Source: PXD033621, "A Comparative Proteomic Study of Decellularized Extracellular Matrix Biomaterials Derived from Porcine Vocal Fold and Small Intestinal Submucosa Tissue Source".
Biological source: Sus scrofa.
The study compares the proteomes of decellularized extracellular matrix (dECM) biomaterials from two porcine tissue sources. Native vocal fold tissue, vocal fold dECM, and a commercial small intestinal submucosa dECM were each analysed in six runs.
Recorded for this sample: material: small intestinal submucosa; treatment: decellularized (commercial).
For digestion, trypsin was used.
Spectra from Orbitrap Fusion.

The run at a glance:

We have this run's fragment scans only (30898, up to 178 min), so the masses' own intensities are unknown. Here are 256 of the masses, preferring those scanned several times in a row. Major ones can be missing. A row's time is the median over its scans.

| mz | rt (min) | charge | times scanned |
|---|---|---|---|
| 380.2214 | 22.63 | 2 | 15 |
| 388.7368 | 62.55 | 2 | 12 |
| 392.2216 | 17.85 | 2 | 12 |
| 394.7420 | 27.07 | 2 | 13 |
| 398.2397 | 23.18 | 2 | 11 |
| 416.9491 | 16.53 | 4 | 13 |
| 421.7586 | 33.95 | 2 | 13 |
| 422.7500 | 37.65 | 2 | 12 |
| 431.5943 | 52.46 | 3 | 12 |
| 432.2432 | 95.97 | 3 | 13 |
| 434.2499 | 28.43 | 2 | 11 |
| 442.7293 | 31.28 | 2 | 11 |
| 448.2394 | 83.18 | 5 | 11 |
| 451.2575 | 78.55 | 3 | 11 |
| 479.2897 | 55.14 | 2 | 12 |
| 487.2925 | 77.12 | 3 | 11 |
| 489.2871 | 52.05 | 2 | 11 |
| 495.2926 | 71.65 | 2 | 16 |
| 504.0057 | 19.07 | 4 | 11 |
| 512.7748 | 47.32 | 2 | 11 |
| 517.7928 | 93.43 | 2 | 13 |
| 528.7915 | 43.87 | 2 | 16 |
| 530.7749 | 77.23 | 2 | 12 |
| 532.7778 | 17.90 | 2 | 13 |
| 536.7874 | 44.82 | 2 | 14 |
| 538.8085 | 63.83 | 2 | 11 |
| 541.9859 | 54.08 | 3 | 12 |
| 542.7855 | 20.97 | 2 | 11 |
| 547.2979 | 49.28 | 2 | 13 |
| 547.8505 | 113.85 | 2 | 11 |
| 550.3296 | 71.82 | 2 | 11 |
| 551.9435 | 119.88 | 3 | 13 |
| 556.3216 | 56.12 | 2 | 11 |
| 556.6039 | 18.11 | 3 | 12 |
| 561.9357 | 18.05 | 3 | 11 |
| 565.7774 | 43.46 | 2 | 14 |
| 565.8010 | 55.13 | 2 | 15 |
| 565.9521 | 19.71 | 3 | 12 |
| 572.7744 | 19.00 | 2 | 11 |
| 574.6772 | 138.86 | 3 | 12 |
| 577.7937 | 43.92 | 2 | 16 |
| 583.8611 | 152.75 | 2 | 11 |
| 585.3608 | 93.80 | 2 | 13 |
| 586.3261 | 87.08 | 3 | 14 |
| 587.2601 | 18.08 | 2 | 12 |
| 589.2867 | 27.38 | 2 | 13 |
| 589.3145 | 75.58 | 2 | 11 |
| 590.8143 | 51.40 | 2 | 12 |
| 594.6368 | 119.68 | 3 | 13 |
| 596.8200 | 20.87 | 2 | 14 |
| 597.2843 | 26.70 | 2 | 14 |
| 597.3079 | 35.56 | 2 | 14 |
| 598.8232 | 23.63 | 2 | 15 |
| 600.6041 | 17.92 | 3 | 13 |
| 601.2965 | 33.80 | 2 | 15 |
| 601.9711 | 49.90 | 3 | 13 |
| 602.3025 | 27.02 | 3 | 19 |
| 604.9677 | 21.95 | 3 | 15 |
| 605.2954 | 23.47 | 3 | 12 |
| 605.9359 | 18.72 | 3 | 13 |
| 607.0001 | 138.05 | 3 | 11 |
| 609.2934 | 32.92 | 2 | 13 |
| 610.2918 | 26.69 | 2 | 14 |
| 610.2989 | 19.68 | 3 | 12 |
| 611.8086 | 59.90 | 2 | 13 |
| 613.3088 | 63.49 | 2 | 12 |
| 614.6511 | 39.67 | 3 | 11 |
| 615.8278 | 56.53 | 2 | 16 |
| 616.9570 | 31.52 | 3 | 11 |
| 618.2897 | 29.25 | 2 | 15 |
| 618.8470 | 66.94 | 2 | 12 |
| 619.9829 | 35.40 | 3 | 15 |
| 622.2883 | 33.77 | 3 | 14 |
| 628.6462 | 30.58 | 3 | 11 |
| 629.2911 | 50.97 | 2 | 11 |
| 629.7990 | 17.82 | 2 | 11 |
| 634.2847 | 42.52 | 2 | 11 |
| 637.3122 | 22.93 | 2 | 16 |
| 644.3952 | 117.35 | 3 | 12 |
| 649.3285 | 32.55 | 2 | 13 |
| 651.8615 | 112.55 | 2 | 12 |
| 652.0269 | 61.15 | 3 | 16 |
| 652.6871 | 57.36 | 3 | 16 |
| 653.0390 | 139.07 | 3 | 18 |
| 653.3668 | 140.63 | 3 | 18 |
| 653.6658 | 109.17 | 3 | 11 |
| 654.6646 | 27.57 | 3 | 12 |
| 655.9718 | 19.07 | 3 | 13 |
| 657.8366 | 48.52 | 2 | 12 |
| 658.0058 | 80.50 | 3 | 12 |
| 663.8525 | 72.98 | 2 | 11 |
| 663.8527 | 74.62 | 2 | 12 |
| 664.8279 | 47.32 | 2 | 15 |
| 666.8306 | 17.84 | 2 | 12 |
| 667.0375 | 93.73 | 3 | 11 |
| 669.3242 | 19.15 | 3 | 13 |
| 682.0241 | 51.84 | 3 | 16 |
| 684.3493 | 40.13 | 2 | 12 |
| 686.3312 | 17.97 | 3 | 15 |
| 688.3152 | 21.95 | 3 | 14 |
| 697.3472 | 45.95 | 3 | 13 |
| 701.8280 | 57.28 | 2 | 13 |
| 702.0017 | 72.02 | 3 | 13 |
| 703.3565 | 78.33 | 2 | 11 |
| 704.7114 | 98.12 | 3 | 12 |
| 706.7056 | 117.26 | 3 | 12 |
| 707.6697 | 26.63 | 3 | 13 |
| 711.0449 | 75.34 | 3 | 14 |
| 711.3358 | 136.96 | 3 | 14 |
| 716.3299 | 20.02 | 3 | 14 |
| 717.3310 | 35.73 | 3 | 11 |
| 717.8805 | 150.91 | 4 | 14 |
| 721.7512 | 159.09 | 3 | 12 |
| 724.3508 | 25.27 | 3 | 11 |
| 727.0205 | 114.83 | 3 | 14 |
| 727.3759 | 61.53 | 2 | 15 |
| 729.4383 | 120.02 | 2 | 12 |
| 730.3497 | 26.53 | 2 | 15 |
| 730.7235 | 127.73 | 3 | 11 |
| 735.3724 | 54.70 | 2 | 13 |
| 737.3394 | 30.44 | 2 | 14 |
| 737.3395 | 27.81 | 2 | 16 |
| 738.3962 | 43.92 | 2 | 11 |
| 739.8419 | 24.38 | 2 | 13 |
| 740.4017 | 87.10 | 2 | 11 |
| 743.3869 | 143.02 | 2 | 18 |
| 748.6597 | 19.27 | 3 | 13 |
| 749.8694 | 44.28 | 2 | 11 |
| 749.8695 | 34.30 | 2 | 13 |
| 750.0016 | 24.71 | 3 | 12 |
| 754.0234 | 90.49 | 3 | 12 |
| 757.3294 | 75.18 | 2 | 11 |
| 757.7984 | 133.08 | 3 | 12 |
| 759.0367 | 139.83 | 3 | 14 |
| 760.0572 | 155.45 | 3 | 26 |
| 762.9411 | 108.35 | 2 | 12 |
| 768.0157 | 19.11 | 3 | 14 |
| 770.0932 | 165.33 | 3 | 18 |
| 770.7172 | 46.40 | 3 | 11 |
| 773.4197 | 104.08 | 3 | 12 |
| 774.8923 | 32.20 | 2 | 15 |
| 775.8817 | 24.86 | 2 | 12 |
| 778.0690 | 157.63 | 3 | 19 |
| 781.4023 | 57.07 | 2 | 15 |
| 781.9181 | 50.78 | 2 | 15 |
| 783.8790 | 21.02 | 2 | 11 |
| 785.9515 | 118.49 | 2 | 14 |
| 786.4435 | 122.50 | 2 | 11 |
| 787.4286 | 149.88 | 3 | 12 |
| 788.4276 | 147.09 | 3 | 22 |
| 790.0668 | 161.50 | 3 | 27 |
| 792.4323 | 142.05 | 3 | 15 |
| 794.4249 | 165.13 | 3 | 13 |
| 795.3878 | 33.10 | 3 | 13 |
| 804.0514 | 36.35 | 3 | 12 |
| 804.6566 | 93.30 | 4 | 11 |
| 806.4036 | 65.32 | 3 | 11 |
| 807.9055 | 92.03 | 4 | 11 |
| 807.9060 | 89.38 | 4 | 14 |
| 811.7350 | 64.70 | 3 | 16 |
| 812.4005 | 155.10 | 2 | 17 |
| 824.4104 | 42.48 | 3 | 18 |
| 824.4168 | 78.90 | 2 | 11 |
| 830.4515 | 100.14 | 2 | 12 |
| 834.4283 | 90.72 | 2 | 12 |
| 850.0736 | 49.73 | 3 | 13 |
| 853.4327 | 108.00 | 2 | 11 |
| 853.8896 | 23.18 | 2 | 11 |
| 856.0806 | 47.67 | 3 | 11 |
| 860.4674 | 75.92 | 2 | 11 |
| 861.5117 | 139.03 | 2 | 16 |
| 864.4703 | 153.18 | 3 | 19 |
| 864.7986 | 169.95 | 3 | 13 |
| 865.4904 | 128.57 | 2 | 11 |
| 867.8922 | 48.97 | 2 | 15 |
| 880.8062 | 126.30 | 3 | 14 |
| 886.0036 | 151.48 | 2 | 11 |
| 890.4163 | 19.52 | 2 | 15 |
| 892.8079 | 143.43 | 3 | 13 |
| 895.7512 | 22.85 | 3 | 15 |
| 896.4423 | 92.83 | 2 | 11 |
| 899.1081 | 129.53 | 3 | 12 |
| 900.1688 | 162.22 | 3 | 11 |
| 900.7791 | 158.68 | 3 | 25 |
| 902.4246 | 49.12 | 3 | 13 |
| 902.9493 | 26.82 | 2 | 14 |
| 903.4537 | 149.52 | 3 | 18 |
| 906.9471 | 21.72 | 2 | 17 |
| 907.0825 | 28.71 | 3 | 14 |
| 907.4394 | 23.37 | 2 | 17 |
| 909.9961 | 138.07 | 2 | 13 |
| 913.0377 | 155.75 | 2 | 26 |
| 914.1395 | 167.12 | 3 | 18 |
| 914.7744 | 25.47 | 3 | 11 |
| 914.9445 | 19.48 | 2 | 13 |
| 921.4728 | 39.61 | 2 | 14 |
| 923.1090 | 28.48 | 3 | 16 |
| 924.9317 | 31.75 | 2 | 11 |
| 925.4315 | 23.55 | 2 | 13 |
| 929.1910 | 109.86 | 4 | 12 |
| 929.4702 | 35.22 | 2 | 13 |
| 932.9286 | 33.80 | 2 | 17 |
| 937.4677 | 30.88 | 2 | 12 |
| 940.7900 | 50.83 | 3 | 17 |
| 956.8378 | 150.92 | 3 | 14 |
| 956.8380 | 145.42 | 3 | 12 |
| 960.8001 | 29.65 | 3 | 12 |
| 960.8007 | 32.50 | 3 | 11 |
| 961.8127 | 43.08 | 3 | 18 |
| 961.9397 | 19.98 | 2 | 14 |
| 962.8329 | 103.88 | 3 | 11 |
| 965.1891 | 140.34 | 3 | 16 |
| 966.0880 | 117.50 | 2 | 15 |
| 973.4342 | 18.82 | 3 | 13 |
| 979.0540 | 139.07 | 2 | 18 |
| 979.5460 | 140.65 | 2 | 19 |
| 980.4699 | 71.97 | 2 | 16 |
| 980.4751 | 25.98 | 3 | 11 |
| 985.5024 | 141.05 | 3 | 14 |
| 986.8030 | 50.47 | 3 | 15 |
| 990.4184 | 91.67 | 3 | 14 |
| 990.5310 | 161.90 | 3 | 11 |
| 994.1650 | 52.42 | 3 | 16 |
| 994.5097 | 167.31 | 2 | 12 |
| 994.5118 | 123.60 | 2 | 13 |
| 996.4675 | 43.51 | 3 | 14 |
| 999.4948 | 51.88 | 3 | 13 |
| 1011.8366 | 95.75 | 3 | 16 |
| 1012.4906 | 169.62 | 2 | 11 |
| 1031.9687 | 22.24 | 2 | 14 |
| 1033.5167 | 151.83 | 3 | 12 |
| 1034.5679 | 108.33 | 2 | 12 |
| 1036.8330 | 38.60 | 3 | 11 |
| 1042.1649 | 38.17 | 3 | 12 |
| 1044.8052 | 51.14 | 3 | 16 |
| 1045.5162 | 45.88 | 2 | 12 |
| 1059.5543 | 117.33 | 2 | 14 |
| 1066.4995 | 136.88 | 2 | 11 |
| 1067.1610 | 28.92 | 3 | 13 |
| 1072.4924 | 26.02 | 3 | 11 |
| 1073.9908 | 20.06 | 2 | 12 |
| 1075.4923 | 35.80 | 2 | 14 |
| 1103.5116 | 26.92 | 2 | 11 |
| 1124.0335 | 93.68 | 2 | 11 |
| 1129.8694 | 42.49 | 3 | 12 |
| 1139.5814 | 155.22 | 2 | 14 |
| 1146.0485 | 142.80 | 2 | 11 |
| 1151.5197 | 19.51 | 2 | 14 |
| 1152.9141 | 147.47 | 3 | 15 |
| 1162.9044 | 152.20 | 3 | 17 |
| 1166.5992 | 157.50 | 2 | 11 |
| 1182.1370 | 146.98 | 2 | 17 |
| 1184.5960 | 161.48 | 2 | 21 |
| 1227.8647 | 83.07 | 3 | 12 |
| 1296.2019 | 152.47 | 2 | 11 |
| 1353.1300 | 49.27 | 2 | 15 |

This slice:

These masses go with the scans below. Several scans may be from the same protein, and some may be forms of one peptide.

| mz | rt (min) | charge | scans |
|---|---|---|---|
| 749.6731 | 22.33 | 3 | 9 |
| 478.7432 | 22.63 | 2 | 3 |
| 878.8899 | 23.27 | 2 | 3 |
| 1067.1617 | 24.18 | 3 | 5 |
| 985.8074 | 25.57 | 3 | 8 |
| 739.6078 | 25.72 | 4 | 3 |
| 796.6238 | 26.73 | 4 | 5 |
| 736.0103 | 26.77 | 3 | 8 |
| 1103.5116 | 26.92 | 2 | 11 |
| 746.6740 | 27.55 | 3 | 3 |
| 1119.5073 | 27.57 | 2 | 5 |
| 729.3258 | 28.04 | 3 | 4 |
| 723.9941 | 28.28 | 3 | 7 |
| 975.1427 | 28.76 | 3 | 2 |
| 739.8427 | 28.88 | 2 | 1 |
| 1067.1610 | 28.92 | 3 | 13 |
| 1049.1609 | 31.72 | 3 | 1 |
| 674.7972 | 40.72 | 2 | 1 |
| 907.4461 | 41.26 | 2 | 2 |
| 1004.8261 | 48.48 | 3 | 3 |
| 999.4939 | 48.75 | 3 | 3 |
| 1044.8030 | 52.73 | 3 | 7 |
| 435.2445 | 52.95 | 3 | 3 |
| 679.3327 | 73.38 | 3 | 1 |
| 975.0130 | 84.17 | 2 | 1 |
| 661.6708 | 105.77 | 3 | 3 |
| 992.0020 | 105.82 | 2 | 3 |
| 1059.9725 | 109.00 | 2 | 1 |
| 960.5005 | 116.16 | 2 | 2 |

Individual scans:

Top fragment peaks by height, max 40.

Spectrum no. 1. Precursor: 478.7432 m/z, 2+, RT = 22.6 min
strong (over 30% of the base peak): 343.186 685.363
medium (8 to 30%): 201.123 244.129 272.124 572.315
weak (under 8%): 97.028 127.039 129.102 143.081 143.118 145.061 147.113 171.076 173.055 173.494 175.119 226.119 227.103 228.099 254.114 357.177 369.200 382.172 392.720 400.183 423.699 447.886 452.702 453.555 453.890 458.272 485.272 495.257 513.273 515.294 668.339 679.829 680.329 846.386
Best candidate: DGVP[+15.9949]GGP[+15.9949]GLR
Estimated confidence: medium, 75%
Protein: Collagen type III alpha 1 chain (COL3A1, A0A8D2BLC3), if the peptide is right
Labelled peaks: int P[+15.9949]G-CO at 143.081 | a2 at 145.061 | int P[+15.9949]G at 171.076 | b2 at 173.055 | y1 at 175.119 | int P[+15.9949]GG at 228.099 | a3 at 244.129 | b3-H2O at 254.114 | b3 at 272.124 | y7 2+ at 343.186 | y8 2+ at 392.720 | y4 at 458.272 | y5 at 515.294 | y6 at 572.315 | y7-NH3 at 668.339 | y7 at 685.363

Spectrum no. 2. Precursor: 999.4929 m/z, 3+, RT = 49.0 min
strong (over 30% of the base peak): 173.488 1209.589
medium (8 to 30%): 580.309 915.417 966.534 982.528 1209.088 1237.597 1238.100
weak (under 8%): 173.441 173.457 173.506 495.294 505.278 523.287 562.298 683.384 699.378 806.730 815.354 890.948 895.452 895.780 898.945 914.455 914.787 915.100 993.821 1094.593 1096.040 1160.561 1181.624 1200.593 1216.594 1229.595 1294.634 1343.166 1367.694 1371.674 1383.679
Best candidate: GPTGPIGP[+15.9949]P[+15.9949]GPAGQP[+15.9949]GDKGESGAP[+15.9949]GLP[+15.9949]GIAGPR
Estimated confidence: very low, 20%
Could also be: GPTGPIGPP[+15.9949]GP[+15.9949]AGQP[+15.9949]GDKGESGAP[+15.9949]GLP[+15.9949]GIAGPR [very low, 15%]
Localization is not certain.
Protein: Collagen type III alpha 1 chain (COL3A1, A0A8D2BLC3), if the peptide is right
Labelled peaks, assuming the first: a6 at 495.294 | b6-H2O at 505.278 | b6 at 523.287 | b7-H2O at 562.298 | b7 at 580.309 | y7 at 683.384 | y19 2+ at 890.948 | y30 3+ at 914.455 | y30 3+ isotope at 914.787 | y10 at 966.534 | precursor-NH3 3+ at 993.821 | y12 at 1094.593 | y24 2+ at 1096.040 | y13 at 1181.624 | y26 2+ at 1209.088 | y26 2+ isotope at 1209.589 | b14 at 1216.594 | y27 2+ at 1237.597 | y27 2+ isotope at 1238.100 | y15 at 1367.694

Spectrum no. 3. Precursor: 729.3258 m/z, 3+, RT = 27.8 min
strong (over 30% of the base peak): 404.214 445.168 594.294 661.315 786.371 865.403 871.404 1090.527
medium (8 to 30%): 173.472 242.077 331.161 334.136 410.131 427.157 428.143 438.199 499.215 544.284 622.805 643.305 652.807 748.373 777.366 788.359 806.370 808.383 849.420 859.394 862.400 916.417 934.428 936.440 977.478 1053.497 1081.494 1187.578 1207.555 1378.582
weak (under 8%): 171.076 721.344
Best candidate: not identified

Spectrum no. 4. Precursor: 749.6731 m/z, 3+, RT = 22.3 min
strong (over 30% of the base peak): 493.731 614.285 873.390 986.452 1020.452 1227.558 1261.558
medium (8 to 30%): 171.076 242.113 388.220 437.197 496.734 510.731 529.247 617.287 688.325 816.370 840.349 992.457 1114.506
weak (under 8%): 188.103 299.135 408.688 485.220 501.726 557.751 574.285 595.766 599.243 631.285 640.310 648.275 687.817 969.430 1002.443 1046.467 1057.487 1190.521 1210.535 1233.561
Best candidate: GEHGPP[+15.9949]GPAGFP[+15.9949]GAP[+15.9949]GQNGEP[+15.9949]GAK
Estimated confidence: very low, 35%
Protein: Collagen type III alpha 1 chain (COL3A1, A0A8D2BLC3), if the peptide is right
Labelled peaks: int P[+15.9949]G at 171.076 | int P[+15.9949]GA at 242.113 | int P[+15.9949]GQ at 299.135 | y4 at 388.220 | b9 2+ at 408.688 | b10 2+ at 437.197 | y10-NH3 2+ at 485.220 | y10 2+ at 493.731 | b11-H2O 2+ at 501.726 | b11 2+ at 510.731 | y11 2+ at 529.247 | y12 2+ at 557.751 | y6 at 574.285 | b13 2+ at 595.766 | int P[+15.9949]GQNGE at 599.243 | y13 2+ at 614.285 | b14 2+ at 631.285 | b7 at 648.275 | b15 2+ at 687.817 | y7 at 688.325 | b9 at 816.370 | b10 at 873.390 | y10-NH3 at 969.430 | y10 at 986.452 | a11 at 992.457 | b11-H2O at 1002.443 | b11 at 1020.452 | y11 at 1057.487 | y12 at 1114.506 | b13 at 1190.521 | y13-NH3 at 1210.535 | y13 at 1227.558 | a14 at 1233.561 | b14 at 1261.558

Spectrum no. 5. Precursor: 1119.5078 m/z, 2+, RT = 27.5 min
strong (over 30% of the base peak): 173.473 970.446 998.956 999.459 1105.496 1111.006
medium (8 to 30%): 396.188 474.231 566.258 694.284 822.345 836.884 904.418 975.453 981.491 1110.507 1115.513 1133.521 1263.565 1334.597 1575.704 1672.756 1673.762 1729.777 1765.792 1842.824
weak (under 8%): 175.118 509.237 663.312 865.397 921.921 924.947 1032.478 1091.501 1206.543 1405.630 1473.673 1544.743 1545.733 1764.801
Best candidate: unidentified

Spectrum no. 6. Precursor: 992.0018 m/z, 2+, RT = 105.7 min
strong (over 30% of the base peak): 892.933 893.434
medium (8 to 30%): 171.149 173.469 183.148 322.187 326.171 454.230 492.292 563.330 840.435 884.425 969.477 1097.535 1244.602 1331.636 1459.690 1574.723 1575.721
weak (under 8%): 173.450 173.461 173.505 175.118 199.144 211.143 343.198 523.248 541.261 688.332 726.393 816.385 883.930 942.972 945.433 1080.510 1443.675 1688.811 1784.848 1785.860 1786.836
Best candidate: VVPLDQSFQENYAGIFR
Estimated confidence: high, 99%
Protein: Calpain-2 catalytic subunit (A0A8D1V4E1)
Labelled peaks: a2 at 171.149 | y1 at 175.118 | int PL-CO at 183.148 | b2 at 199.144 | int PL at 211.143 | y2 at 322.187 | int PLD at 326.171 | int PLDQ at 454.230 | y4 at 492.292 | int PLDQS at 541.261 | y5 at 563.330 | int PLDQSF at 688.332 | y6 at 726.393 | y7 at 840.435 | y15-H2O 2+ at 883.930 | y15-NH3 2+ at 884.425 | y15 2+ at 892.933 | y15 2+ isotope at 893.434 | y8 at 969.477 | y9-NH3 at 1080.510 | y9 at 1097.535 | y10 at 1244.602 | y11 at 1331.636 | y12 at 1459.690 | y13 at 1574.723 | y13 isotope at 1575.721 | y15 at 1784.848 | y15 isotope at 1785.860

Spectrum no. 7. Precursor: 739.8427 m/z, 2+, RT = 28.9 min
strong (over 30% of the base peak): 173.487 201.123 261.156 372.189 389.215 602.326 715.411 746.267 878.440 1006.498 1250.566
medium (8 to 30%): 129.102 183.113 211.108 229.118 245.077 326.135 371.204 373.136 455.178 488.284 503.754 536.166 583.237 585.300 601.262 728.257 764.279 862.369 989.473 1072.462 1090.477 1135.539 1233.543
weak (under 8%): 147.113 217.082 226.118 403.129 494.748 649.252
Best candidate: EVDEQM[+31.9898]LNVQNK
Estimated confidence: fairly high, 90%
Protein: Tubulin beta chain (TUBB, Q767L7) (or a close relative)
Labelled peaks: y1-H2O at 129.102 | y1 at 147.113 | a2 at 201.123 | b2-H2O at 211.108 | int DE-CO at 217.082 | b2 at 229.118 | int DE at 245.077 | y2 at 261.156 | b3-H2O at 326.135 | y3-H2O at 371.204 | y3-NH3 at 372.189 | int DEQ at 373.136 | y3 at 389.215 | b4-H2O at 455.178 | y4 at 488.284 | y8 2+ at 503.754 | int DEQM[+31.9898] at 536.166 | b5-H2O at 583.237 | y5-NH3 at 585.300 | y5 at 602.326 | y6 at 715.411 | b6-H2O at 746.267 | b6 at 764.279 | y7 at 878.440 | y8-NH3 at 989.473 | y8 at 1006.498 | b9-H2O at 1072.462 | b9 at 1090.477 | y9 at 1135.539 | y10-NH3 at 1233.543 | y10 at 1250.566

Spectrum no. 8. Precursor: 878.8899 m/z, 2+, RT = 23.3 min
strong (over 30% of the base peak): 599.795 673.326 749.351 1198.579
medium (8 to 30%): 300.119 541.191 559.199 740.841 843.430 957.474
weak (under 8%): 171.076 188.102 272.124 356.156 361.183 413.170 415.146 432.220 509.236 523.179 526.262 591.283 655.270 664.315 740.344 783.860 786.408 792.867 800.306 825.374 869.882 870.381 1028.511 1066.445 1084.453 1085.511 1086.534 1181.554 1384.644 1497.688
Best candidate: DGSP[+15.9949]GEP[+15.9949]GANGLP[+15.9949]GAAGER
Estimated confidence: medium, 75%
Protein: Collagen type III alpha 1 chain (COL3A1, A0A8D2BLC3), if the peptide is right
Labelled peaks: int P[+15.9949]G at 171.076 | int P[+15.9949]GE at 300.119 | int P[+15.9949]GAN at 356.156 | y3 at 361.183 | y4 at 432.220 | int P[+15.9949]GANGL at 526.262 | b6-H2O at 541.191 | b6 at 559.199 | y13-NH3 2+ at 591.283 | y13 2+ at 599.795 | y14 2+ at 664.315 | y7 at 673.326 | y16-H2O 2+ at 740.344 | y16-NH3 2+ at 740.841 | y16 2+ at 749.351 | y17-H2O 2+ at 783.860 | y8 at 786.408 | y17 2+ at 792.867 | b9 at 800.306 | y9 at 843.430 | precursor-H2O 2+ at 869.882 | precursor-NH3 2+ at 870.381 | y10 at 957.474 | y11 at 1028.511 | b12-H2O at 1066.445 | b12 at 1084.453 | y13-NH3 at 1181.554 | y13 at 1198.579 | y15 at 1384.644 | y16 at 1497.688

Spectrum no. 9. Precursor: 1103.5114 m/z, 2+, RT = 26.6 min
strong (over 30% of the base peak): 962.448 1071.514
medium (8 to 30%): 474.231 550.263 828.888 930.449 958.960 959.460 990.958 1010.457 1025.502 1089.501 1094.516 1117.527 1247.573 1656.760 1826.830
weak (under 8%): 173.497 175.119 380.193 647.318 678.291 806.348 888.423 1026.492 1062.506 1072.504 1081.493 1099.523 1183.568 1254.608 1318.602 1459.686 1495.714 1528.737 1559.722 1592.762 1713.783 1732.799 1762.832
Best candidate: GPAGPP[+15.9949]GPP[+15.9949]GAAGTP[+15.9949]GLQGM[+15.9949]P[+15.9949]GER
Estimated confidence: medium, 75%
Protein: Collagen type III alpha 1 chain (COL3A1, A0A8D2BLC3), if the peptide is right
Labelled peaks: y1 at 175.119 | b5 at 380.193 | y4 at 474.231 | b7 at 550.263 | b8 at 647.318 | y6 at 678.291 | y7 at 806.348 | y17 2+ at 828.888 | b11 at 888.423 | y20-CH4SO 2+ at 930.449 | y21-CH4SO 2+ at 958.960 | b12 at 959.460 | y20 2+ at 962.448 | y21 2+ at 990.958 | y10-CH4SO at 1025.502 | precursor-CH4SO 2+ at 1071.514 | y10 at 1089.501 | precursor-H2O 2+ at 1094.516 | b14-H2O at 1099.523 | b14 at 1117.527 | y12-CH4SO at 1183.568 | y12 at 1247.573 | y13-CH4SO at 1254.608 | y13 at 1318.602 | y16-CH4SO at 1495.714 | b18 at 1528.737 | y16 at 1559.722 | y17-CH4SO at 1592.762 | y17 at 1656.760 | y18 at 1713.783 | b20 at 1732.799 | y19-CH4SO at 1762.832 | y19 at 1826.830

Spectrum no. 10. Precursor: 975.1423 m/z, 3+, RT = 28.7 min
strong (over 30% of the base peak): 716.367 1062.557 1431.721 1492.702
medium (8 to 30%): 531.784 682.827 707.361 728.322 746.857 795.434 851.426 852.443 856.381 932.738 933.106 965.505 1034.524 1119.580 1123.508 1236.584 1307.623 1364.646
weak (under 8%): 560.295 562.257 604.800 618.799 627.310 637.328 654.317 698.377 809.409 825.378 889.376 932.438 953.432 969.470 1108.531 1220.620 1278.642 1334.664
Best candidate: GAP[+15.9949]GEKGEGGPP[+15.9949]GIAGQPGGTGPP[+15.9949]GPP[+15.9949]GPQGVK
Estimated confidence: very low, 30%
Protein: Collagen type III alpha 1 chain (COL3A1, A0A8D2BLC3), if the peptide is right
Labelled peaks: y11 2+ at 531.784 | y12 2+ at 560.295 | b13 2+ at 562.257 | b14 2+ at 618.799 | b15 2+ at 654.317 | b16 2+ at 682.827 | y7 at 698.377 | y16-H2O 2+ at 707.361 | y16 2+ at 716.367 | b17 2+ at 746.857 | y8 at 795.434 | y9 at 852.443 | b10 at 856.381 | b11 at 953.432 | y10 at 965.505 | precursor-NH3 3+ at 969.470 | y23 2+ at 1034.524 | y11 at 1062.557 | y12 at 1119.580 | b13 at 1123.508 | y13 at 1220.620 | b14 at 1236.584 | b15 at 1307.623 | y15 at 1334.664 | b16 at 1364.646 | y16 at 1431.721 | b17 at 1492.702

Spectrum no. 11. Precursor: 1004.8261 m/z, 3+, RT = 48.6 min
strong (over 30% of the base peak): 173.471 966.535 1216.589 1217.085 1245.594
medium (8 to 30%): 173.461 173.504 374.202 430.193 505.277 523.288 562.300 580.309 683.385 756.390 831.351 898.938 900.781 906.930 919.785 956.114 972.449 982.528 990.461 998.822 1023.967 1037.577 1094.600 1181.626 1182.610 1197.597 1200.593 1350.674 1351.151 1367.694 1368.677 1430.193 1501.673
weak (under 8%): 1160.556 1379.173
Best candidate: GPTGPIGP[+15.9949]P[+15.9949]GP[+15.9949]AGQP[+15.9949]GDKGESGAP[+15.9949]GLP[+15.9949]GIAGPR
Estimated confidence: very low, 25%
Protein: Collagen type III alpha 1 chain (COL3A1, A0A8D2BLC3), if the peptide is right
Labelled peaks: int DKGE at 430.193 | b6-H2O at 505.277 | b6 at 523.288 | b7-H2O at 562.300 | b7 at 580.309 | y7 at 683.385 | y30 3+ at 919.785 | y10 at 966.535 | precursor-H2O 3+ at 998.822 | b23 2+ at 1023.967 | y11 at 1037.577 | y12 at 1094.600 | y25 2+ at 1160.556 | y13 at 1181.626 | y26 2+ at 1217.085 | y27 2+ at 1245.594 | y29 2+ at 1350.674 | y15 at 1367.694 | y30 2+ at 1379.173

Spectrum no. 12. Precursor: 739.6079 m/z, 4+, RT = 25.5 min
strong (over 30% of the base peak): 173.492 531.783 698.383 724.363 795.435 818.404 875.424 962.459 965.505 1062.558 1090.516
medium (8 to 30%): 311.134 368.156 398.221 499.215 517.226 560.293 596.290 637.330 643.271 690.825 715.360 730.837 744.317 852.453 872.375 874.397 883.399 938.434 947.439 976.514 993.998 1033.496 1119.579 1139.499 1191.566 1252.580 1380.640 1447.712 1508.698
Best candidate: GAP[+15.9949]GEKGEGGP[+15.9949]P[+15.9949]GIAGQP[+15.9949]GGTGPP[+15.9949]GPP[+15.9949]GPQGVK
Estimated confidence: very low, 30%
Protein: Collagen type III alpha 1 chain (COL3A1, A0A8D2BLC3), if the peptide is right
Labelled peaks: y8 2+ at 398.221 | y11 2+ at 531.783 | y12 2+ at 560.293 | b16 2+ at 690.825 | y7 at 698.383 | y16-H2O 2+ at 715.360 | y16 2+ at 724.363 | y8 at 795.435 | y9 at 852.453 | b22-H2O 2+ at 938.434 | b22 2+ at 947.439 | y10 at 965.505 | y22 2+ at 993.998 | y11 at 1062.558 | y12 at 1119.579 | b13 at 1139.499 | y27-H2O 2+ at 1191.566 | b14 at 1252.580 | b16 at 1380.640 | y16 at 1447.712 | b17 at 1508.698

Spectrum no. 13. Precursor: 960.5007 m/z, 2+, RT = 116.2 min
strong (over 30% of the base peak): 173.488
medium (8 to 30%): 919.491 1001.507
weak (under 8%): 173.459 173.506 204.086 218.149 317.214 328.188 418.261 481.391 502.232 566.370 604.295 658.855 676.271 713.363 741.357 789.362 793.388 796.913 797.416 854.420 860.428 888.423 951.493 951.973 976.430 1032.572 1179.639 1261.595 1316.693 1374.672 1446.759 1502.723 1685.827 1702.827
Best candidate: VLDFEHFLP[+15.9949]M[+15.9949]LQTVAK
Estimated confidence: fairly high, 90%
Protein: Myosin light polypeptide 6 (MYL6, P60662)
Labelled peaks: y2 at 218.149 | y3 at 317.214 | b3 at 328.188 | y4 at 418.261 | int P[+15.9949]M[+15.9949]LQ at 502.232 | b5 at 604.295 | y11 2+ at 658.855 | a6 at 713.363 | b6 at 741.357 | b13-H2O 2+ at 793.388 | y13 2+ at 796.913 | y13 2+ isotope at 797.416 | y14 2+ at 854.420 | a7 at 860.428 | b7 at 888.423 | y8 at 919.491 | precursor-H2O 2+ at 951.493 | precursor-NH3 2+ at 951.973 | b8 at 1001.507 | y9 at 1032.572 | y10 at 1179.639 | b10 at 1261.595 | y11 at 1316.693 | b11 at 1374.672 | b12 at 1502.723 | b14-NH3 at 1685.827 | b14 at 1702.827

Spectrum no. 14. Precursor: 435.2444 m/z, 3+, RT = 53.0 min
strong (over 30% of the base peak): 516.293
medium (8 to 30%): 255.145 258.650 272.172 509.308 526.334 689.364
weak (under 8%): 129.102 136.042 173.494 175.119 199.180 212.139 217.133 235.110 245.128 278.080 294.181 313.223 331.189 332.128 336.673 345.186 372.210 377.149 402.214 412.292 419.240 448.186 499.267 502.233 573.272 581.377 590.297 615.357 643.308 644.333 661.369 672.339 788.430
Best candidate: KLAVNM[+31.9898]VPFPR
Estimated confidence: fairly high, 90%
Protein: Tubulin beta chain (TUBB, Q767L7) (or a close relative)
Labelled peaks: y1 at 175.119 | int PF-CO at 217.133 | int PF at 245.128 | y2-NH3 at 255.145 | y4 2+ at 258.650 | y2 at 272.172 | int NM[+31.9898] at 278.080 | b3 at 313.223 | b6-NH3 2+ at 336.673 | b6 2+ at 345.186 | int VNM[+31.9898] at 377.149 | y3-NH3 at 402.214 | b4 at 412.292 | y3 at 419.240 | int AVNM[+31.9898] at 448.186 | y4-NH3 at 499.267 | b5-NH3 at 509.308 | y4 at 516.293 | b5 at 526.334 | y5 at 615.357 | a6 at 661.369 | b6-NH3 at 672.339 | b6 at 689.364 | b7 at 788.430

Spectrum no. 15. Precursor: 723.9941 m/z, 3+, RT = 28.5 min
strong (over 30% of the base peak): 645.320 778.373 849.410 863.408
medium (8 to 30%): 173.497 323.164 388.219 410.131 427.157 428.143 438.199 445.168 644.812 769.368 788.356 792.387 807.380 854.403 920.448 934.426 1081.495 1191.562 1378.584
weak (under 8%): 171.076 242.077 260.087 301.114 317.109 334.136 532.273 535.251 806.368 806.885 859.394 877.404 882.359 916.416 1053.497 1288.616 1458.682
Best candidate: GSDGQP[+15.9949]GPP[+15.9949]GPP[+15.9949]GTAGFP[+15.9949]GSP[+15.9949]GAK
Estimated confidence: medium, 70%
Protein: Collagen type III alpha 1 chain (COL3A1, A0A8D2BLC3), if the peptide is right
Labelled peaks: int P[+15.9949]G at 171.076 | b3-H2O at 242.077 | b3 at 260.087 | int DGQ at 301.114 | b4 at 317.109 | y7 2+ at 323.164 | y4 at 388.219 | b5-H2O at 427.157 | b5-NH3 at 428.143 | int P[+15.9949]GPP[+15.9949]G at 438.199 | b5 at 445.168 | y6 at 532.273 | int P[+15.9949]GPP[+15.9949]GP at 535.251 | y14 2+ at 644.812 | y7 at 645.320 | y17-H2O 2+ at 769.368 | y17 2+ at 778.373 | y8 at 792.387 | y18 2+ at 806.885 | y18 2+ isotope at 807.380 | y9 at 849.410 | y19-H2O 2+ at 854.403 | y19 2+ at 863.408 | b10 at 882.359 | y10 at 920.448 | y13 at 1191.562 | y14 at 1288.616 | b16 at 1378.584 | y16 at 1458.682

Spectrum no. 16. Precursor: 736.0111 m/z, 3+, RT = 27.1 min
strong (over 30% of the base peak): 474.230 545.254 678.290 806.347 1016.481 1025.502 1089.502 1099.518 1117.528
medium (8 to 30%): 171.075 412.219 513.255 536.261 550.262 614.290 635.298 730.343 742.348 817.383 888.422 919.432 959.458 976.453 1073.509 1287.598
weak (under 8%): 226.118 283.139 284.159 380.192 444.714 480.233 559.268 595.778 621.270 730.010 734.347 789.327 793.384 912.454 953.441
Best candidate: GPAGPP[+15.9949]GPP[+15.9949]GAAGTP[+15.9949]GLQGM[+15.9949]P[+15.9949]GER
Estimated confidence: medium, 65%
Protein: Collagen type III alpha 1 chain (COL3A1, A0A8D2BLC3), if the peptide is right
Labelled peaks: int P[+15.9949]G at 171.075 | b3 at 226.118 | b4 at 283.139 | int P[+15.9949]GL at 284.159 | b5 at 380.192 | int P[+15.9949]GLQ at 412.219 | y4 at 474.230 | y10-CH4SO 2+ at 513.255 | y10 2+ at 545.254 | b7 at 550.262 | y11 2+ at 595.778 | y6-CH4SO at 614.290 | y5 at 621.270 | y6 at 678.290 | precursor-H2O 3+ at 730.010 | precursor-NH3 3+ at 730.343 | b9-H2O at 742.348 | y7-NH3 at 789.327 | y7 at 806.347 | b10 at 817.383 | b11 at 888.422 | y9-CH4SO at 912.454 | y8 at 919.432 | y20-H2O 2+ at 953.441 | b12 at 959.458 | y9 at 976.453 | b13 at 1016.481 | y10-CH4SO at 1025.502 | y10 at 1089.502 | b14-H2O at 1099.518 | b14 at 1117.528 | b16 at 1287.598

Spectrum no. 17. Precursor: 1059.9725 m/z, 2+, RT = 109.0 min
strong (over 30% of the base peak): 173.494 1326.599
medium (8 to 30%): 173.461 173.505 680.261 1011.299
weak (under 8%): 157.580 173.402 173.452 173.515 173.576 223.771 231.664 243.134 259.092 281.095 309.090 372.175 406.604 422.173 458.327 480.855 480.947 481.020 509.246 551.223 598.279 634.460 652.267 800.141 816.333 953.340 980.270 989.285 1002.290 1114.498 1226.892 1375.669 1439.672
Best candidate: C[+58.0055]FIEEIPDETM[+31.9898]VIGNYR
Estimated confidence: very low, 35%
Protein: Beta-1,4-galactosyltransferase 7 (TMED9, A0A8D1JG30), if the peptide is right
Labelled peaks: a2 at 281.095 | b2 at 309.090 | int IEE at 372.175 | b3 at 422.173 | y4 at 509.246 | b4 at 551.223 | a5 at 652.267 | b5 at 680.261 | y9 at 1114.498 | y11 at 1326.599 | y12 at 1439.672

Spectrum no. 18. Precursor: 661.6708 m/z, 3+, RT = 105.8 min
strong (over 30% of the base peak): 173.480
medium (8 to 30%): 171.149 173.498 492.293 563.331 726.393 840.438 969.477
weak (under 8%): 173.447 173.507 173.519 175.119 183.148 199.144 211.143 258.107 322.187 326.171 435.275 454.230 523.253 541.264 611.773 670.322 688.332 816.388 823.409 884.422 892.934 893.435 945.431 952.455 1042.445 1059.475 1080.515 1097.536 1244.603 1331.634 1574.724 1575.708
The same neutral mass as scan 6, in a different charge state and at about the same time. The peaks in common include scan 6's y6, y7, y8, y9, y10, y11, y13 and y15 2+.
Best candidate: VVPLDQSFQENYAGIFR
Estimated confidence: high, 99%
Protein: Calpain-2 catalytic subunit (A0A8D1V4E1)
Labelled peaks: a2 at 171.149 | y1 at 175.119 | int PL-CO at 183.148 | b2 at 199.144 | int PL at 211.143 | int QE at 258.107 | y2 at 322.187 | int PLD at 326.171 | y3 at 435.275 | int PLDQ at 454.230 | y4 at 492.293 | int PLDQS at 541.264 | y5 at 563.331 | int PLDQSF at 688.332 | y6 at 726.393 | y7-NH3 at 823.409 | y7 at 840.438 | y15-NH3 2+ at 884.422 | y15 2+ at 892.934 | y15 2+ isotope at 893.435 | y8-NH3 at 952.455 | y8 at 969.477 | y9-NH3 at 1080.515 | y9 at 1097.536 | y10 at 1244.603 | y11 at 1331.634 | y13 at 1574.724

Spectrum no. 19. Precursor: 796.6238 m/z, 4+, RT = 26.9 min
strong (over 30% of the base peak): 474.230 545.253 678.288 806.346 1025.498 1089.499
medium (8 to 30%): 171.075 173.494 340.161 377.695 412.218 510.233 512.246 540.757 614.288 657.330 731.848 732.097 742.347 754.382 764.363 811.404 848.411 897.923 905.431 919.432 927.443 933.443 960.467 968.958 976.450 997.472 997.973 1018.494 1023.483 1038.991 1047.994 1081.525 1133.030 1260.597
Best candidate: GGAGPP[+15.9949]GPEGGKGPAGPP[+15.9949]GPP[+15.9949]GAAGTP[+15.9949]GLQGM[+15.9949]P[+15.9949]GER
Estimated confidence: very low, 30%
Protein: Collagen type III alpha 1 chain (COL3A1, A0A8D2BLC3), if the peptide is right
Labelled peaks: int P[+15.9949]G at 171.075 | b5 at 340.161 | int P[+15.9949]GLQ at 412.218 | y4 at 474.230 | b7 at 510.233 | y10 2+ at 545.253 | y6-CH4SO at 614.288 | y6 at 678.288 | y7-CH4SO at 742.347 | b19 2+ at 764.363 | y7 at 806.346 | b22 2+ at 897.923 | y8 at 919.432 | b23 2+ at 933.443 | b24 2+ at 968.958 | y9 at 976.450 | b25 2+ at 997.472 | b25 2+ isotope at 997.973 | y10-CH4SO at 1025.498 | b26-H2O 2+ at 1038.991 | b26 2+ at 1047.994 | y10 at 1089.499 | b28 2+ at 1133.030 | b16 at 1260.597

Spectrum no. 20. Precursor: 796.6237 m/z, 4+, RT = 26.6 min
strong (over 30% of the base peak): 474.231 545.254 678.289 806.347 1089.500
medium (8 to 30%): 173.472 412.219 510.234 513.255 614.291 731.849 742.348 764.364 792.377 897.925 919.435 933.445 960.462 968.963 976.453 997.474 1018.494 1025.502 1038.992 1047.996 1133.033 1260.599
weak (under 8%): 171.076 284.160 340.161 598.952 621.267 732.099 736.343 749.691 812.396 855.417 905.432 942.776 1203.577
Best candidate: GGAGPP[+15.9949]GPEGGKGPAGPP[+15.9949]GP[+15.9949]PGAAGTP[+15.9949]GLQGM[+15.9949]P[+15.9949]GER
Estimated confidence: very low, 15%
Could also be: GGAGPP[+15.9949]GPEGGKGPAGP[+15.9949]PGPP[+15.9949]GAAGTP[+15.9949]GLQGM[+15.9949]P[+15.9949]GER [very low, 15%]
Localization is not certain.
Protein: Collagen type III alpha 1 chain (COL3A1, A0A8D2BLC3), if the peptide is right
Labelled peaks, assuming the first: int P[+15.9949]G at 171.076 | int P[+15.9949]GL at 284.160 | b5 at 340.161 | int P[+15.9949]GLQ at 412.219 | y4 at 474.231 | b7 at 510.234 | y10-CH4SO 2+ at 513.255 | y10 2+ at 545.254 | y6-CH4SO at 614.291 | y5 at 621.267 | y6 at 678.289 | y7-CH4SO at 742.348 | b19 2+ at 764.364 | precursor-NH3 4+ at 792.377 | y7 at 806.347 | b22 2+ at 897.925 | y8 at 919.435 | b23 2+ at 933.445 | b12-H2O at 960.462 | b24 2+ at 968.963 | y9 at 976.453 | b25 2+ at 997.474 | y10-CH4SO at 1025.502 | b26-H2O 2+ at 1038.992 | b26 2+ at 1047.996 | y10 at 1089.500 | b28 2+ at 1133.033 | b15 at 1203.577 | b16 at 1260.599

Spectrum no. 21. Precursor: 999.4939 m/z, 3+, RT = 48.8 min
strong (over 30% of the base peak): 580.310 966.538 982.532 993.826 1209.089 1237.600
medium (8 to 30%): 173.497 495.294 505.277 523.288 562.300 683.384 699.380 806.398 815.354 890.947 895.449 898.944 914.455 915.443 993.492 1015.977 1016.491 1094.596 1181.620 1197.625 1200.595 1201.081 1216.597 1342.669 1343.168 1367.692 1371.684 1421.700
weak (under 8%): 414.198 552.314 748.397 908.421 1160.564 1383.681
Best candidate: GPTGPIGPP[+15.9949]GP[+15.9949]AGQP[+15.9949]GDKGESGAP[+15.9949]GLP[+15.9949]GIAGPR
Estimated confidence: very low, 30%
Protein: Collagen type III alpha 1 chain (COL3A1, A0A8D2BLC3), if the peptide is right
Labelled peaks: int P[+15.9949]GDK at 414.198 | a6 at 495.294 | b6-H2O at 505.277 | b6 at 523.288 | a7 at 552.314 | b7-H2O at 562.300 | b7 at 580.310 | y7 at 683.384 | y16 2+ at 748.397 | b18-H2O 2+ at 806.398 | y19 2+ at 890.947 | y30 3+ at 914.455 | y10 at 966.538 | precursor-H2O 3+ at 993.492 | precursor-NH3 3+ at 993.826 | b23 2+ at 1015.977 | y12 at 1094.596 | y25 2+ at 1160.564 | y13 at 1181.620 | y26 2+ at 1209.089 | b14 at 1216.597 | y27 2+ at 1237.600 | y29 2+ at 1342.669 | y29 2+ isotope at 1343.168 | y15 at 1367.692 | y31 2+ at 1421.700

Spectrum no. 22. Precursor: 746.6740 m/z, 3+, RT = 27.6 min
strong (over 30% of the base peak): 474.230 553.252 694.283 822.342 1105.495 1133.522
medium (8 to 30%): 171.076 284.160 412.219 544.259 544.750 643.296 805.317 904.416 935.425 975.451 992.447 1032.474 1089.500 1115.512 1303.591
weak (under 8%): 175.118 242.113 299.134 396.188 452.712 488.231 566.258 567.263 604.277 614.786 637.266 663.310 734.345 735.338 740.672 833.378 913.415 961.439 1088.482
Best candidate: no reliable match

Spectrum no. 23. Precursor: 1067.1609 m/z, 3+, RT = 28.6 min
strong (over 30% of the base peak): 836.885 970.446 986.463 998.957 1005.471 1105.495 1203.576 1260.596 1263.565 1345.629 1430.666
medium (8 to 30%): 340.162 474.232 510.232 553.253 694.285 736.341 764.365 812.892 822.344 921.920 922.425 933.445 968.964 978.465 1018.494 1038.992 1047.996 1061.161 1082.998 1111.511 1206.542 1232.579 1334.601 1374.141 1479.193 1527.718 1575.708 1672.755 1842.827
Best candidate: GGAGPP[+15.9949]GPEGGKGPAGPP[+15.9949]GP[+15.9949]P[+15.9949]GAAGTP[+15.9949]GLQGM[+15.9949]P[+15.9949]GER
Estimated confidence: very low, 30%
Protein: Collagen type III alpha 1 chain (COL3A1, A0A8D2BLC3), if the peptide is right
Labelled peaks: b5 at 340.162 | y4 at 474.232 | b7 at 510.232 | b19 2+ at 764.365 | y17 2+ at 836.885 | y19 2+ at 921.920 | y19 2+ isotope at 922.425 | y20 2+ at 970.446 | b12 at 978.465 | y21 2+ at 998.957 | b25 2+ at 1005.471 | precursor-H2O 3+ at 1061.161 | y23 2+ at 1082.998 | y24 2+ at 1111.511 | b15 at 1203.576 | y27 2+ at 1232.579 | b16 at 1260.596 | y29 2+ at 1345.629 | y30 2+ at 1374.141 | y31 2+ at 1430.666 | y32 2+ at 1479.193 | b19 at 1527.718 | y17 at 1672.755 | y19 at 1842.827

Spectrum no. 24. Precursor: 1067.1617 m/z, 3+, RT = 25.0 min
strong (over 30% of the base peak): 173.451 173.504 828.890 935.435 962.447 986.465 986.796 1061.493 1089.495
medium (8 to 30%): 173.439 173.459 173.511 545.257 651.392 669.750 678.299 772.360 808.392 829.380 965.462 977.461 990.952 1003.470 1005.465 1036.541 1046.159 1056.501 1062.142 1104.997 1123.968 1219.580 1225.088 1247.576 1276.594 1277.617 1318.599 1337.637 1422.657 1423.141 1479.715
Best candidate: GGAGP[+15.9949]P[+15.9949]GPEGGKGPAGP[+15.9949]PGPP[+15.9949]GAAGTP[+15.9949]GLQGM[+15.9949]P[+15.9949]GER
Estimated confidence: very low, 20%
Could also be: GGAGP[+15.9949]P[+15.9949]GPEGGKGPAGPP[+15.9949]GP[+15.9949]PGAAGTP[+15.9949]GLQGM[+15.9949]P[+15.9949]GER [very low, 15%]; GGAGP[+15.9949]P[+15.9949]GPEGGKGPAGP[+15.9949]P[+15.9949]GPPGAAGTP[+15.9949]GLQGM[+15.9949]P[+15.9949]GER [very low, 5%]
Localization is not certain.
Protein: Collagen type III alpha 1 chain (COL3A1, A0A8D2BLC3), if the peptide is right
Labelled peaks, assuming the first: y10 2+ at 545.257 | y6 at 678.299 | b19 2+ at 772.360 | y17 2+ at 828.890 | y20 2+ at 962.447 | y21 2+ at 990.952 | b25 2+ at 1005.465 | precursor-NH3 3+ at 1061.493 | y10 at 1089.495 | b15 at 1219.580 | y12 at 1247.576 | b16 at 1276.594 | y13 at 1318.599 | y29 2+ at 1337.637 | y31 2+ at 1422.657

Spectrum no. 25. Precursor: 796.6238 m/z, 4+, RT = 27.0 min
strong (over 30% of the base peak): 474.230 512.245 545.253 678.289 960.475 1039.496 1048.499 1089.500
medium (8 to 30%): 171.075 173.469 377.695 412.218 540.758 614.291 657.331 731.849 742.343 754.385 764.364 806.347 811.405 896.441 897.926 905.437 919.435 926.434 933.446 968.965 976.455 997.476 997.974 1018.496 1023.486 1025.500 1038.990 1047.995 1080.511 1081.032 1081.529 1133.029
Best candidate: GGAGPP[+15.9949]GPEGGKGPAGPP[+15.9949]GPP[+15.9949]GAAGTP[+15.9949]GLQGM[+15.9949]P[+15.9949]GER
Estimated confidence: very low, 25%
Protein: Collagen type III alpha 1 chain (COL3A1, A0A8D2BLC3), if the peptide is right
Labelled peaks: int P[+15.9949]G at 171.075 | int P[+15.9949]GLQ at 412.218 | y4 at 474.230 | y10 2+ at 545.253 | y6-CH4SO at 614.291 | y6 at 678.289 | b19 2+ at 764.364 | y7 at 806.347 | b22 2+ at 897.926 | y8 at 919.435 | b23 2+ at 933.446 | b24 2+ at 968.965 | y9 at 976.455 | b25 2+ at 997.476 | b25 2+ isotope at 997.974 | y10-CH4SO at 1025.500 | b26-H2O 2+ at 1038.990 | b26-NH3 2+ at 1039.496 | b26 2+ at 1047.995 | b26 2+ isotope at 1048.499 | y10 at 1089.500 | b28 2+ at 1133.029

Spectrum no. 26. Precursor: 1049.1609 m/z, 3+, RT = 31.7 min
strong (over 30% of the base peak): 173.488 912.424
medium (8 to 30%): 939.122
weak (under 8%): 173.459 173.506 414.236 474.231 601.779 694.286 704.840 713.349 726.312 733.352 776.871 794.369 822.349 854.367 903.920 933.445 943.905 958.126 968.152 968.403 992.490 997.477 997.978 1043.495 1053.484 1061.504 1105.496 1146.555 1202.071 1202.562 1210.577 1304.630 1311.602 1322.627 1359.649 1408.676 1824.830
Best candidate: GDTGPP[+15.9949]GQQGLQGLP[+15.9949]GTSGPP[+15.9949]GENGKP[+15.9949]GEP[+15.9949]GPK
Estimated confidence: very low, 35%
Protein: Collagen type III alpha 1 chain (COL3A1, A0A8D2BLC3), if the peptide is right
Labelled peaks: y4 at 414.236 | y14 2+ at 704.840 | y7 at 713.349 | b8 at 726.312 | y15 2+ at 733.352 | y16 2+ at 776.871 | b9 at 854.367 | y19-NH3 2+ at 903.920 | y19 2+ at 912.424 | y30 3+ at 958.126 | y21 2+ at 997.477 | y21 2+ isotope at 997.978 | precursor-NH3 3+ at 1043.495 | y22 2+ at 1061.504 | y24 2+ at 1146.555 | y25-NH3 2+ at 1202.071 | y25-NH3 2+ isotope at 1202.562 | y25 2+ at 1210.577 | b14-H2O at 1304.630 | y13 at 1311.602 | b14 at 1322.627 | y28 2+ at 1359.649 | y14 at 1408.676

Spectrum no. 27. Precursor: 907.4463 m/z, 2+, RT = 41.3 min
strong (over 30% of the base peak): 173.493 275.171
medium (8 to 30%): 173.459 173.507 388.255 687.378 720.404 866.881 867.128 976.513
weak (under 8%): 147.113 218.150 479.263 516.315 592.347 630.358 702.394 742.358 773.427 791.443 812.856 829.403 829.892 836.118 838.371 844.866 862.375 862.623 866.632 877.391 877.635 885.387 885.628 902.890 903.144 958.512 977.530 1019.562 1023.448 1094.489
Best candidate: EIVHIQAGQC[+47.9847]GNQIGAK
Estimated confidence: low, 45%
Could also be: EIVHLQAGQC[+47.9847]GNQIGAK [low, 45%]
The I/L forms fit the peaks equally well.
Protein: Tubulin beta chain (TUBB, Q767L7) (or a close relative)
Labelled peaks, assuming the first: y1 at 147.113 | y2 at 218.150 | y3 at 275.171 | y4 at 388.255 | b4 at 479.263 | y5 at 516.315 | b5 at 592.347 | y6 at 630.358 | y7 at 687.378 | b6-H2O at 702.394 | b6 at 720.404 | b7-H2O at 773.427 | b7 at 791.443 | y8 at 838.371 | b9-H2O at 958.512 | b9 at 976.513 | y10 at 1023.448 | y11 at 1094.489

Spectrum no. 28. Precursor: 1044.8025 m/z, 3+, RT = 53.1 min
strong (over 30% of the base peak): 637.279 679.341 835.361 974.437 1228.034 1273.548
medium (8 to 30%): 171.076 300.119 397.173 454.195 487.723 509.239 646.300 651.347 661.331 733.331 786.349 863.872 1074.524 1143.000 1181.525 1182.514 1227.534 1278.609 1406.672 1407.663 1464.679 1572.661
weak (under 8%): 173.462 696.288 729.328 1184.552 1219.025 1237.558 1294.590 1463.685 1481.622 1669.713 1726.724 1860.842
Best candidate: PSSFM[+15.9949]EHRPPEPGSWNAAQHC[+58.0055]QPGRPR as its M+2 isotope
Estimated confidence: very low, 20%
Could also be: DPSSRN[+0.9840]FIMEGGAMVLADGGVVC[+58.0055]IDEFDK as its M+1 isotope [very low, 20%]; DPSSRNFIMEGGAMVLADGGVVC[+58.0055]IDEFDK as its M+2 isotope [very low, 5%]
Labelled peaks, assuming the first: b13 2+ at 733.331 | b10 at 1182.514 | y11 at 1278.609 | y25-H2O 2+ at 1464.679

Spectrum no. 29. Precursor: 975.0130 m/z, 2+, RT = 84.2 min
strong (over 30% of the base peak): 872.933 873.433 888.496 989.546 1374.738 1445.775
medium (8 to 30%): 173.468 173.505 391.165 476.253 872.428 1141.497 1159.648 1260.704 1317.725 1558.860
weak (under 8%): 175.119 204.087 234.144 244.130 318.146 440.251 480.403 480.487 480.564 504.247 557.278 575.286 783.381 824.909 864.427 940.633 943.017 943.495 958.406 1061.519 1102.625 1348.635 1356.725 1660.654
Best candidate: SVGM[+15.9949]IAGGTGITPM[+31.9898]LQVIR
Estimated confidence: fairly high, 85%
Protein: NADH-cytochrome b5 reductase 3 (CYB5R3, P83686)
Labelled peaks: y1 at 175.119 | b3 at 244.130 | int GM[+15.9949]I at 318.146 | b4 at 391.165 | b5-CH4SO at 440.251 | a5 at 476.253 | b5 at 504.247 | b6-H2O at 557.278 | b6 at 575.286 | y7 at 888.496 | precursor-CH4SO 2+ at 943.017 | y8 at 989.546 | b12 at 1061.519 | y9 at 1102.625 | y10 at 1159.648 | y11 at 1260.704 | y12 at 1317.725 | y13-H2O at 1356.725 | y13 at 1374.738 | y14 at 1445.775 | y15 at 1558.860

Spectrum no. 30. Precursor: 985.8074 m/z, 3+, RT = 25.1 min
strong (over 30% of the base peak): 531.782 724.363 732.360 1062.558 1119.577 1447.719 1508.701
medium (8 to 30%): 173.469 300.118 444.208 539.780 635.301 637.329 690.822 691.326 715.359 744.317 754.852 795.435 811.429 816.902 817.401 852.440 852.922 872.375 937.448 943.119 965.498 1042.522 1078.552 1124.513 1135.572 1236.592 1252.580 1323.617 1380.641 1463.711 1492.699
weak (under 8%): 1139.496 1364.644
Best candidate: GAP[+15.9949]GEKGEGGP[+15.9949]P[+15.9949]GIAGQP[+15.9949]GGTGPP[+15.9949]GPP[+15.9949]GPQGVK
Estimated confidence: very low, 30%
Protein: Collagen type III alpha 1 chain (COL3A1, A0A8D2BLC3), if the peptide is right
Labelled peaks: int P[+15.9949]GE at 300.118 | int EKGE at 444.208 | y11 2+ at 531.782 | b16 2+ at 690.822 | b16 2+ isotope at 691.326 | y16-H2O 2+ at 715.359 | y16 2+ at 724.363 | b17 2+ at 754.852 | y8 at 795.435 | y18 2+ at 816.902 | y18 2+ isotope at 817.401 | y31 3+ at 943.119 | y10 at 965.498 | y11 at 1062.558 | y12 at 1119.577 | b13 at 1139.496 | b14 at 1252.580 | b15 at 1323.617 | b16 at 1380.641 | y16 at 1447.719 | b17 at 1508.701

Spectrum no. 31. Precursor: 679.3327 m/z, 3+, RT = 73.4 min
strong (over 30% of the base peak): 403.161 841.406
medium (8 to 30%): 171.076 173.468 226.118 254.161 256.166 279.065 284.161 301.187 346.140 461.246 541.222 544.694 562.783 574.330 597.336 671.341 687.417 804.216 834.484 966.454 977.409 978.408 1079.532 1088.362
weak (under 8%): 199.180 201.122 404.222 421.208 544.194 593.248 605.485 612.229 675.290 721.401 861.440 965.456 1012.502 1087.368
Best candidate: RPTEIC[+47.9847]DNPQFIIGGATR
Estimated confidence: fairly high, 85%
Protein: Calpain-2 catalytic subunit (A0A8D1V4E1)
Labelled peaks: int PQ at 226.118 | b2 at 254.161 | y4 at 404.222 | y5 at 461.246 | y6 at 574.330 | b10-NH3 2+ at 593.248 | b5 at 597.336 | b11 2+ at 675.290 | y7 at 687.417 | y8 at 834.484 | y15 2+ at 841.406 | b8 at 977.409 | b8 isotope at 978.408

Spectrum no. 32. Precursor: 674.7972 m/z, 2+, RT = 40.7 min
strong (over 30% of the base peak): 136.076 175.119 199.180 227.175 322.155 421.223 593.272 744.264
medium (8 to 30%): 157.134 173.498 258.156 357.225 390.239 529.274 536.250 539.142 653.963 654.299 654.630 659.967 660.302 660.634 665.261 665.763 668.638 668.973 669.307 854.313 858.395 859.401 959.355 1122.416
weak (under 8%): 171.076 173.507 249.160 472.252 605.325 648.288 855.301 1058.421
Best candidate: ILYSQC[+47.9847]GDVM[+15.9949]R
Estimated confidence: fairly high, 90%
Protein: Myosin light polypeptide 6 (MYL6, P60662)
Labelled peaks: imm Y at 136.076 | y1 at 175.119 | a2 at 199.180 | b2 at 227.175 | y2-CH4SO at 258.156 | y2 at 322.155 | y3-CH4SO at 357.225 | b3 at 390.239 | y3 at 421.223 | y4-CH4SO at 472.252 | y5-CH4SO at 529.274 | y4 at 536.250 | y5 at 593.272 | b5 at 605.325 | y6 at 744.264 | y7-H2O at 854.313 | y7-NH3 at 855.301 | y8 at 959.355 | y9-CH4SO at 1058.421 | y9 at 1122.416

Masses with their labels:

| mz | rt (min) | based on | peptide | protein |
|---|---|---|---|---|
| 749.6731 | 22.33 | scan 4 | GEHGPP[+15.9949]GPAGFP[+15.9949]GAP[+15.9949]GQNGEP[+15.9949]GAK (only a guess) | COL3A1, if the peptide is right |
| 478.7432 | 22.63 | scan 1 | DGVP[+15.9949]GGP[+15.9949]GLR (uncertain) | COL3A1, if the peptide is right |
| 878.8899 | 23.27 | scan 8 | DGSP[+15.9949]GEP[+15.9949]GANGLP[+15.9949]GAAGER (uncertain) | COL3A1, if the peptide is right |
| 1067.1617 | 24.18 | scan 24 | GGAGP[+15.9949]P[+15.9949]GPEGGKGPAGP[+15.9949]PGPP[+15.9949]GAAGTP[+15.9949]GLQGM[+15.9949]P[+15.9949]GER (only a guess) | COL3A1, if the peptide is right |
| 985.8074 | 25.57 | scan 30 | GAP[+15.9949]GEKGEGGP[+15.9949]P[+15.9949]GIAGQP[+15.9949]GGTGPP[+15.9949]GPP[+15.9949]GPQGVK (only a guess) | COL3A1, if the peptide is right |
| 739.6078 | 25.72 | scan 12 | GAP[+15.9949]GEKGEGGP[+15.9949]P[+15.9949]GIAGQP[+15.9949]GGTGPP[+15.9949]GPP[+15.9949]GPQGVK (only a guess) | COL3A1, if the peptide is right |
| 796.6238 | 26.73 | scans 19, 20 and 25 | GGAGPP[+15.9949]GPEGGKGPAGPP[+15.9949]GPP[+15.9949]GAAGTP[+15.9949]GLQGM[+15.9949]P[+15.9949]GER (only a guess) | COL3A1, if the peptide is right |
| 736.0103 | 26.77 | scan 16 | GPAGPP[+15.9949]GPP[+15.9949]GAAGTP[+15.9949]GLQGM[+15.9949]P[+15.9949]GER (uncertain) | COL3A1, if the peptide is right |
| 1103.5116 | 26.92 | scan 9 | GPAGPP[+15.9949]GPP[+15.9949]GAAGTP[+15.9949]GLQGM[+15.9949]P[+15.9949]GER (uncertain) | COL3A1, if the peptide is right |
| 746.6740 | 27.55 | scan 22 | no label | - |
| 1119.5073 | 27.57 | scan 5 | no label | - |
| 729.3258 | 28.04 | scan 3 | no label | - |
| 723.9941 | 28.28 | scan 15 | GSDGQP[+15.9949]GPP[+15.9949]GPP[+15.9949]GTAGFP[+15.9949]GSP[+15.9949]GAK (uncertain) | COL3A1, if the peptide is right |
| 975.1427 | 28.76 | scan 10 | GAP[+15.9949]GEKGEGGPP[+15.9949]GIAGQPGGTGPP[+15.9949]GPP[+15.9949]GPQGVK (only a guess) | COL3A1, if the peptide is right |
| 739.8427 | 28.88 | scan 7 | EVDEQM[+31.9898]LNVQNK | TUBB (or a close relative) |
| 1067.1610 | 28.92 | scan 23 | GGAGPP[+15.9949]GPEGGKGPAGPP[+15.9949]GP[+15.9949]P[+15.9949]GAAGTP[+15.9949]GLQGM[+15.9949]P[+15.9949]GER (only a guess) | COL3A1, if the peptide is right |
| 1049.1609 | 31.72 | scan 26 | GDTGPP[+15.9949]GQQGLQGLP[+15.9949]GTSGPP[+15.9949]GENGKP[+15.9949]GEP[+15.9949]GPK (only a guess) | COL3A1, if the peptide is right |
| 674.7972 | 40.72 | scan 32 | ILYSQC[+47.9847]GDVM[+15.9949]R | MYL6 |
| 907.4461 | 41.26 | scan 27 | EIVHIQAGQC[+47.9847]GNQIGAK (I or L uncertain) | TUBB (or a close relative) |
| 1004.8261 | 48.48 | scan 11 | GPTGPIGP[+15.9949]P[+15.9949]GP[+15.9949]AGQP[+15.9949]GDKGESGAP[+15.9949]GLP[+15.9949]GIAGPR (only a guess) | COL3A1, if the peptide is right |
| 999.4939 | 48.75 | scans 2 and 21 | GPTGPIGPP[+15.9949]GP[+15.9949]AGQP[+15.9949]GDKGESGAP[+15.9949]GLP[+15.9949]GIAGPR (only a guess) | COL3A1, if the peptide is right |
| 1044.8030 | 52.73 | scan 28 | PSSFM[+15.9949]EHRPPEPGSWNAAQHC[+58.0055]QPGRPR as its M+2 isotope (only a guess) | - |
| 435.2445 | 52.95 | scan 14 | KLAVNM[+31.9898]VPFPR | TUBB (or a close relative) |
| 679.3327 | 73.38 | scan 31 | RPTEIC[+47.9847]DNPQFIIGGATR | Calpain-2 catalytic subunit (A0A8D1V4E1) |
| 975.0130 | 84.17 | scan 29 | SVGM[+15.9949]IAGGTGITPM[+31.9898]LQVIR | CYB5R3 |
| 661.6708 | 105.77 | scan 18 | VVPLDQSFQENYAGIFR | Calpain-2 catalytic subunit (A0A8D1V4E1) |
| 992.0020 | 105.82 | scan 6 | VVPLDQSFQENYAGIFR | Calpain-2 catalytic subunit (A0A8D1V4E1) |
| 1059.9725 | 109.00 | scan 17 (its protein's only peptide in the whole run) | C[+58.0055]FIEEIPDETM[+31.9898]VIGNYR (only a guess) | TMED9, if the peptide is right (rests on one peptide) |
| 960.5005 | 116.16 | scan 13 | VLDFEHFLP[+15.9949]M[+15.9949]LQTVAK | MYL6 |

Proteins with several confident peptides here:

- Scans 6, 18 and 31: 2 peptides of Calpain-2 catalytic subunit (A0A8D1V4E1). These scans cover residues 266-283 and 313-329 of its 889 residues.
- Scans 7, 14 and 27: 3 peptides of Tubulin beta chain (TUBB, Q767L7). These scans cover residues 3-19, 252-262 and 325-336 of its 444 residues. Each could also come from a close relative.
- Scans 13 and 32: 2 peptides of Myosin light polypeptide 6 (MYL6, P60662). These scans cover residues 27-37 and 64-79 of its 151 residues.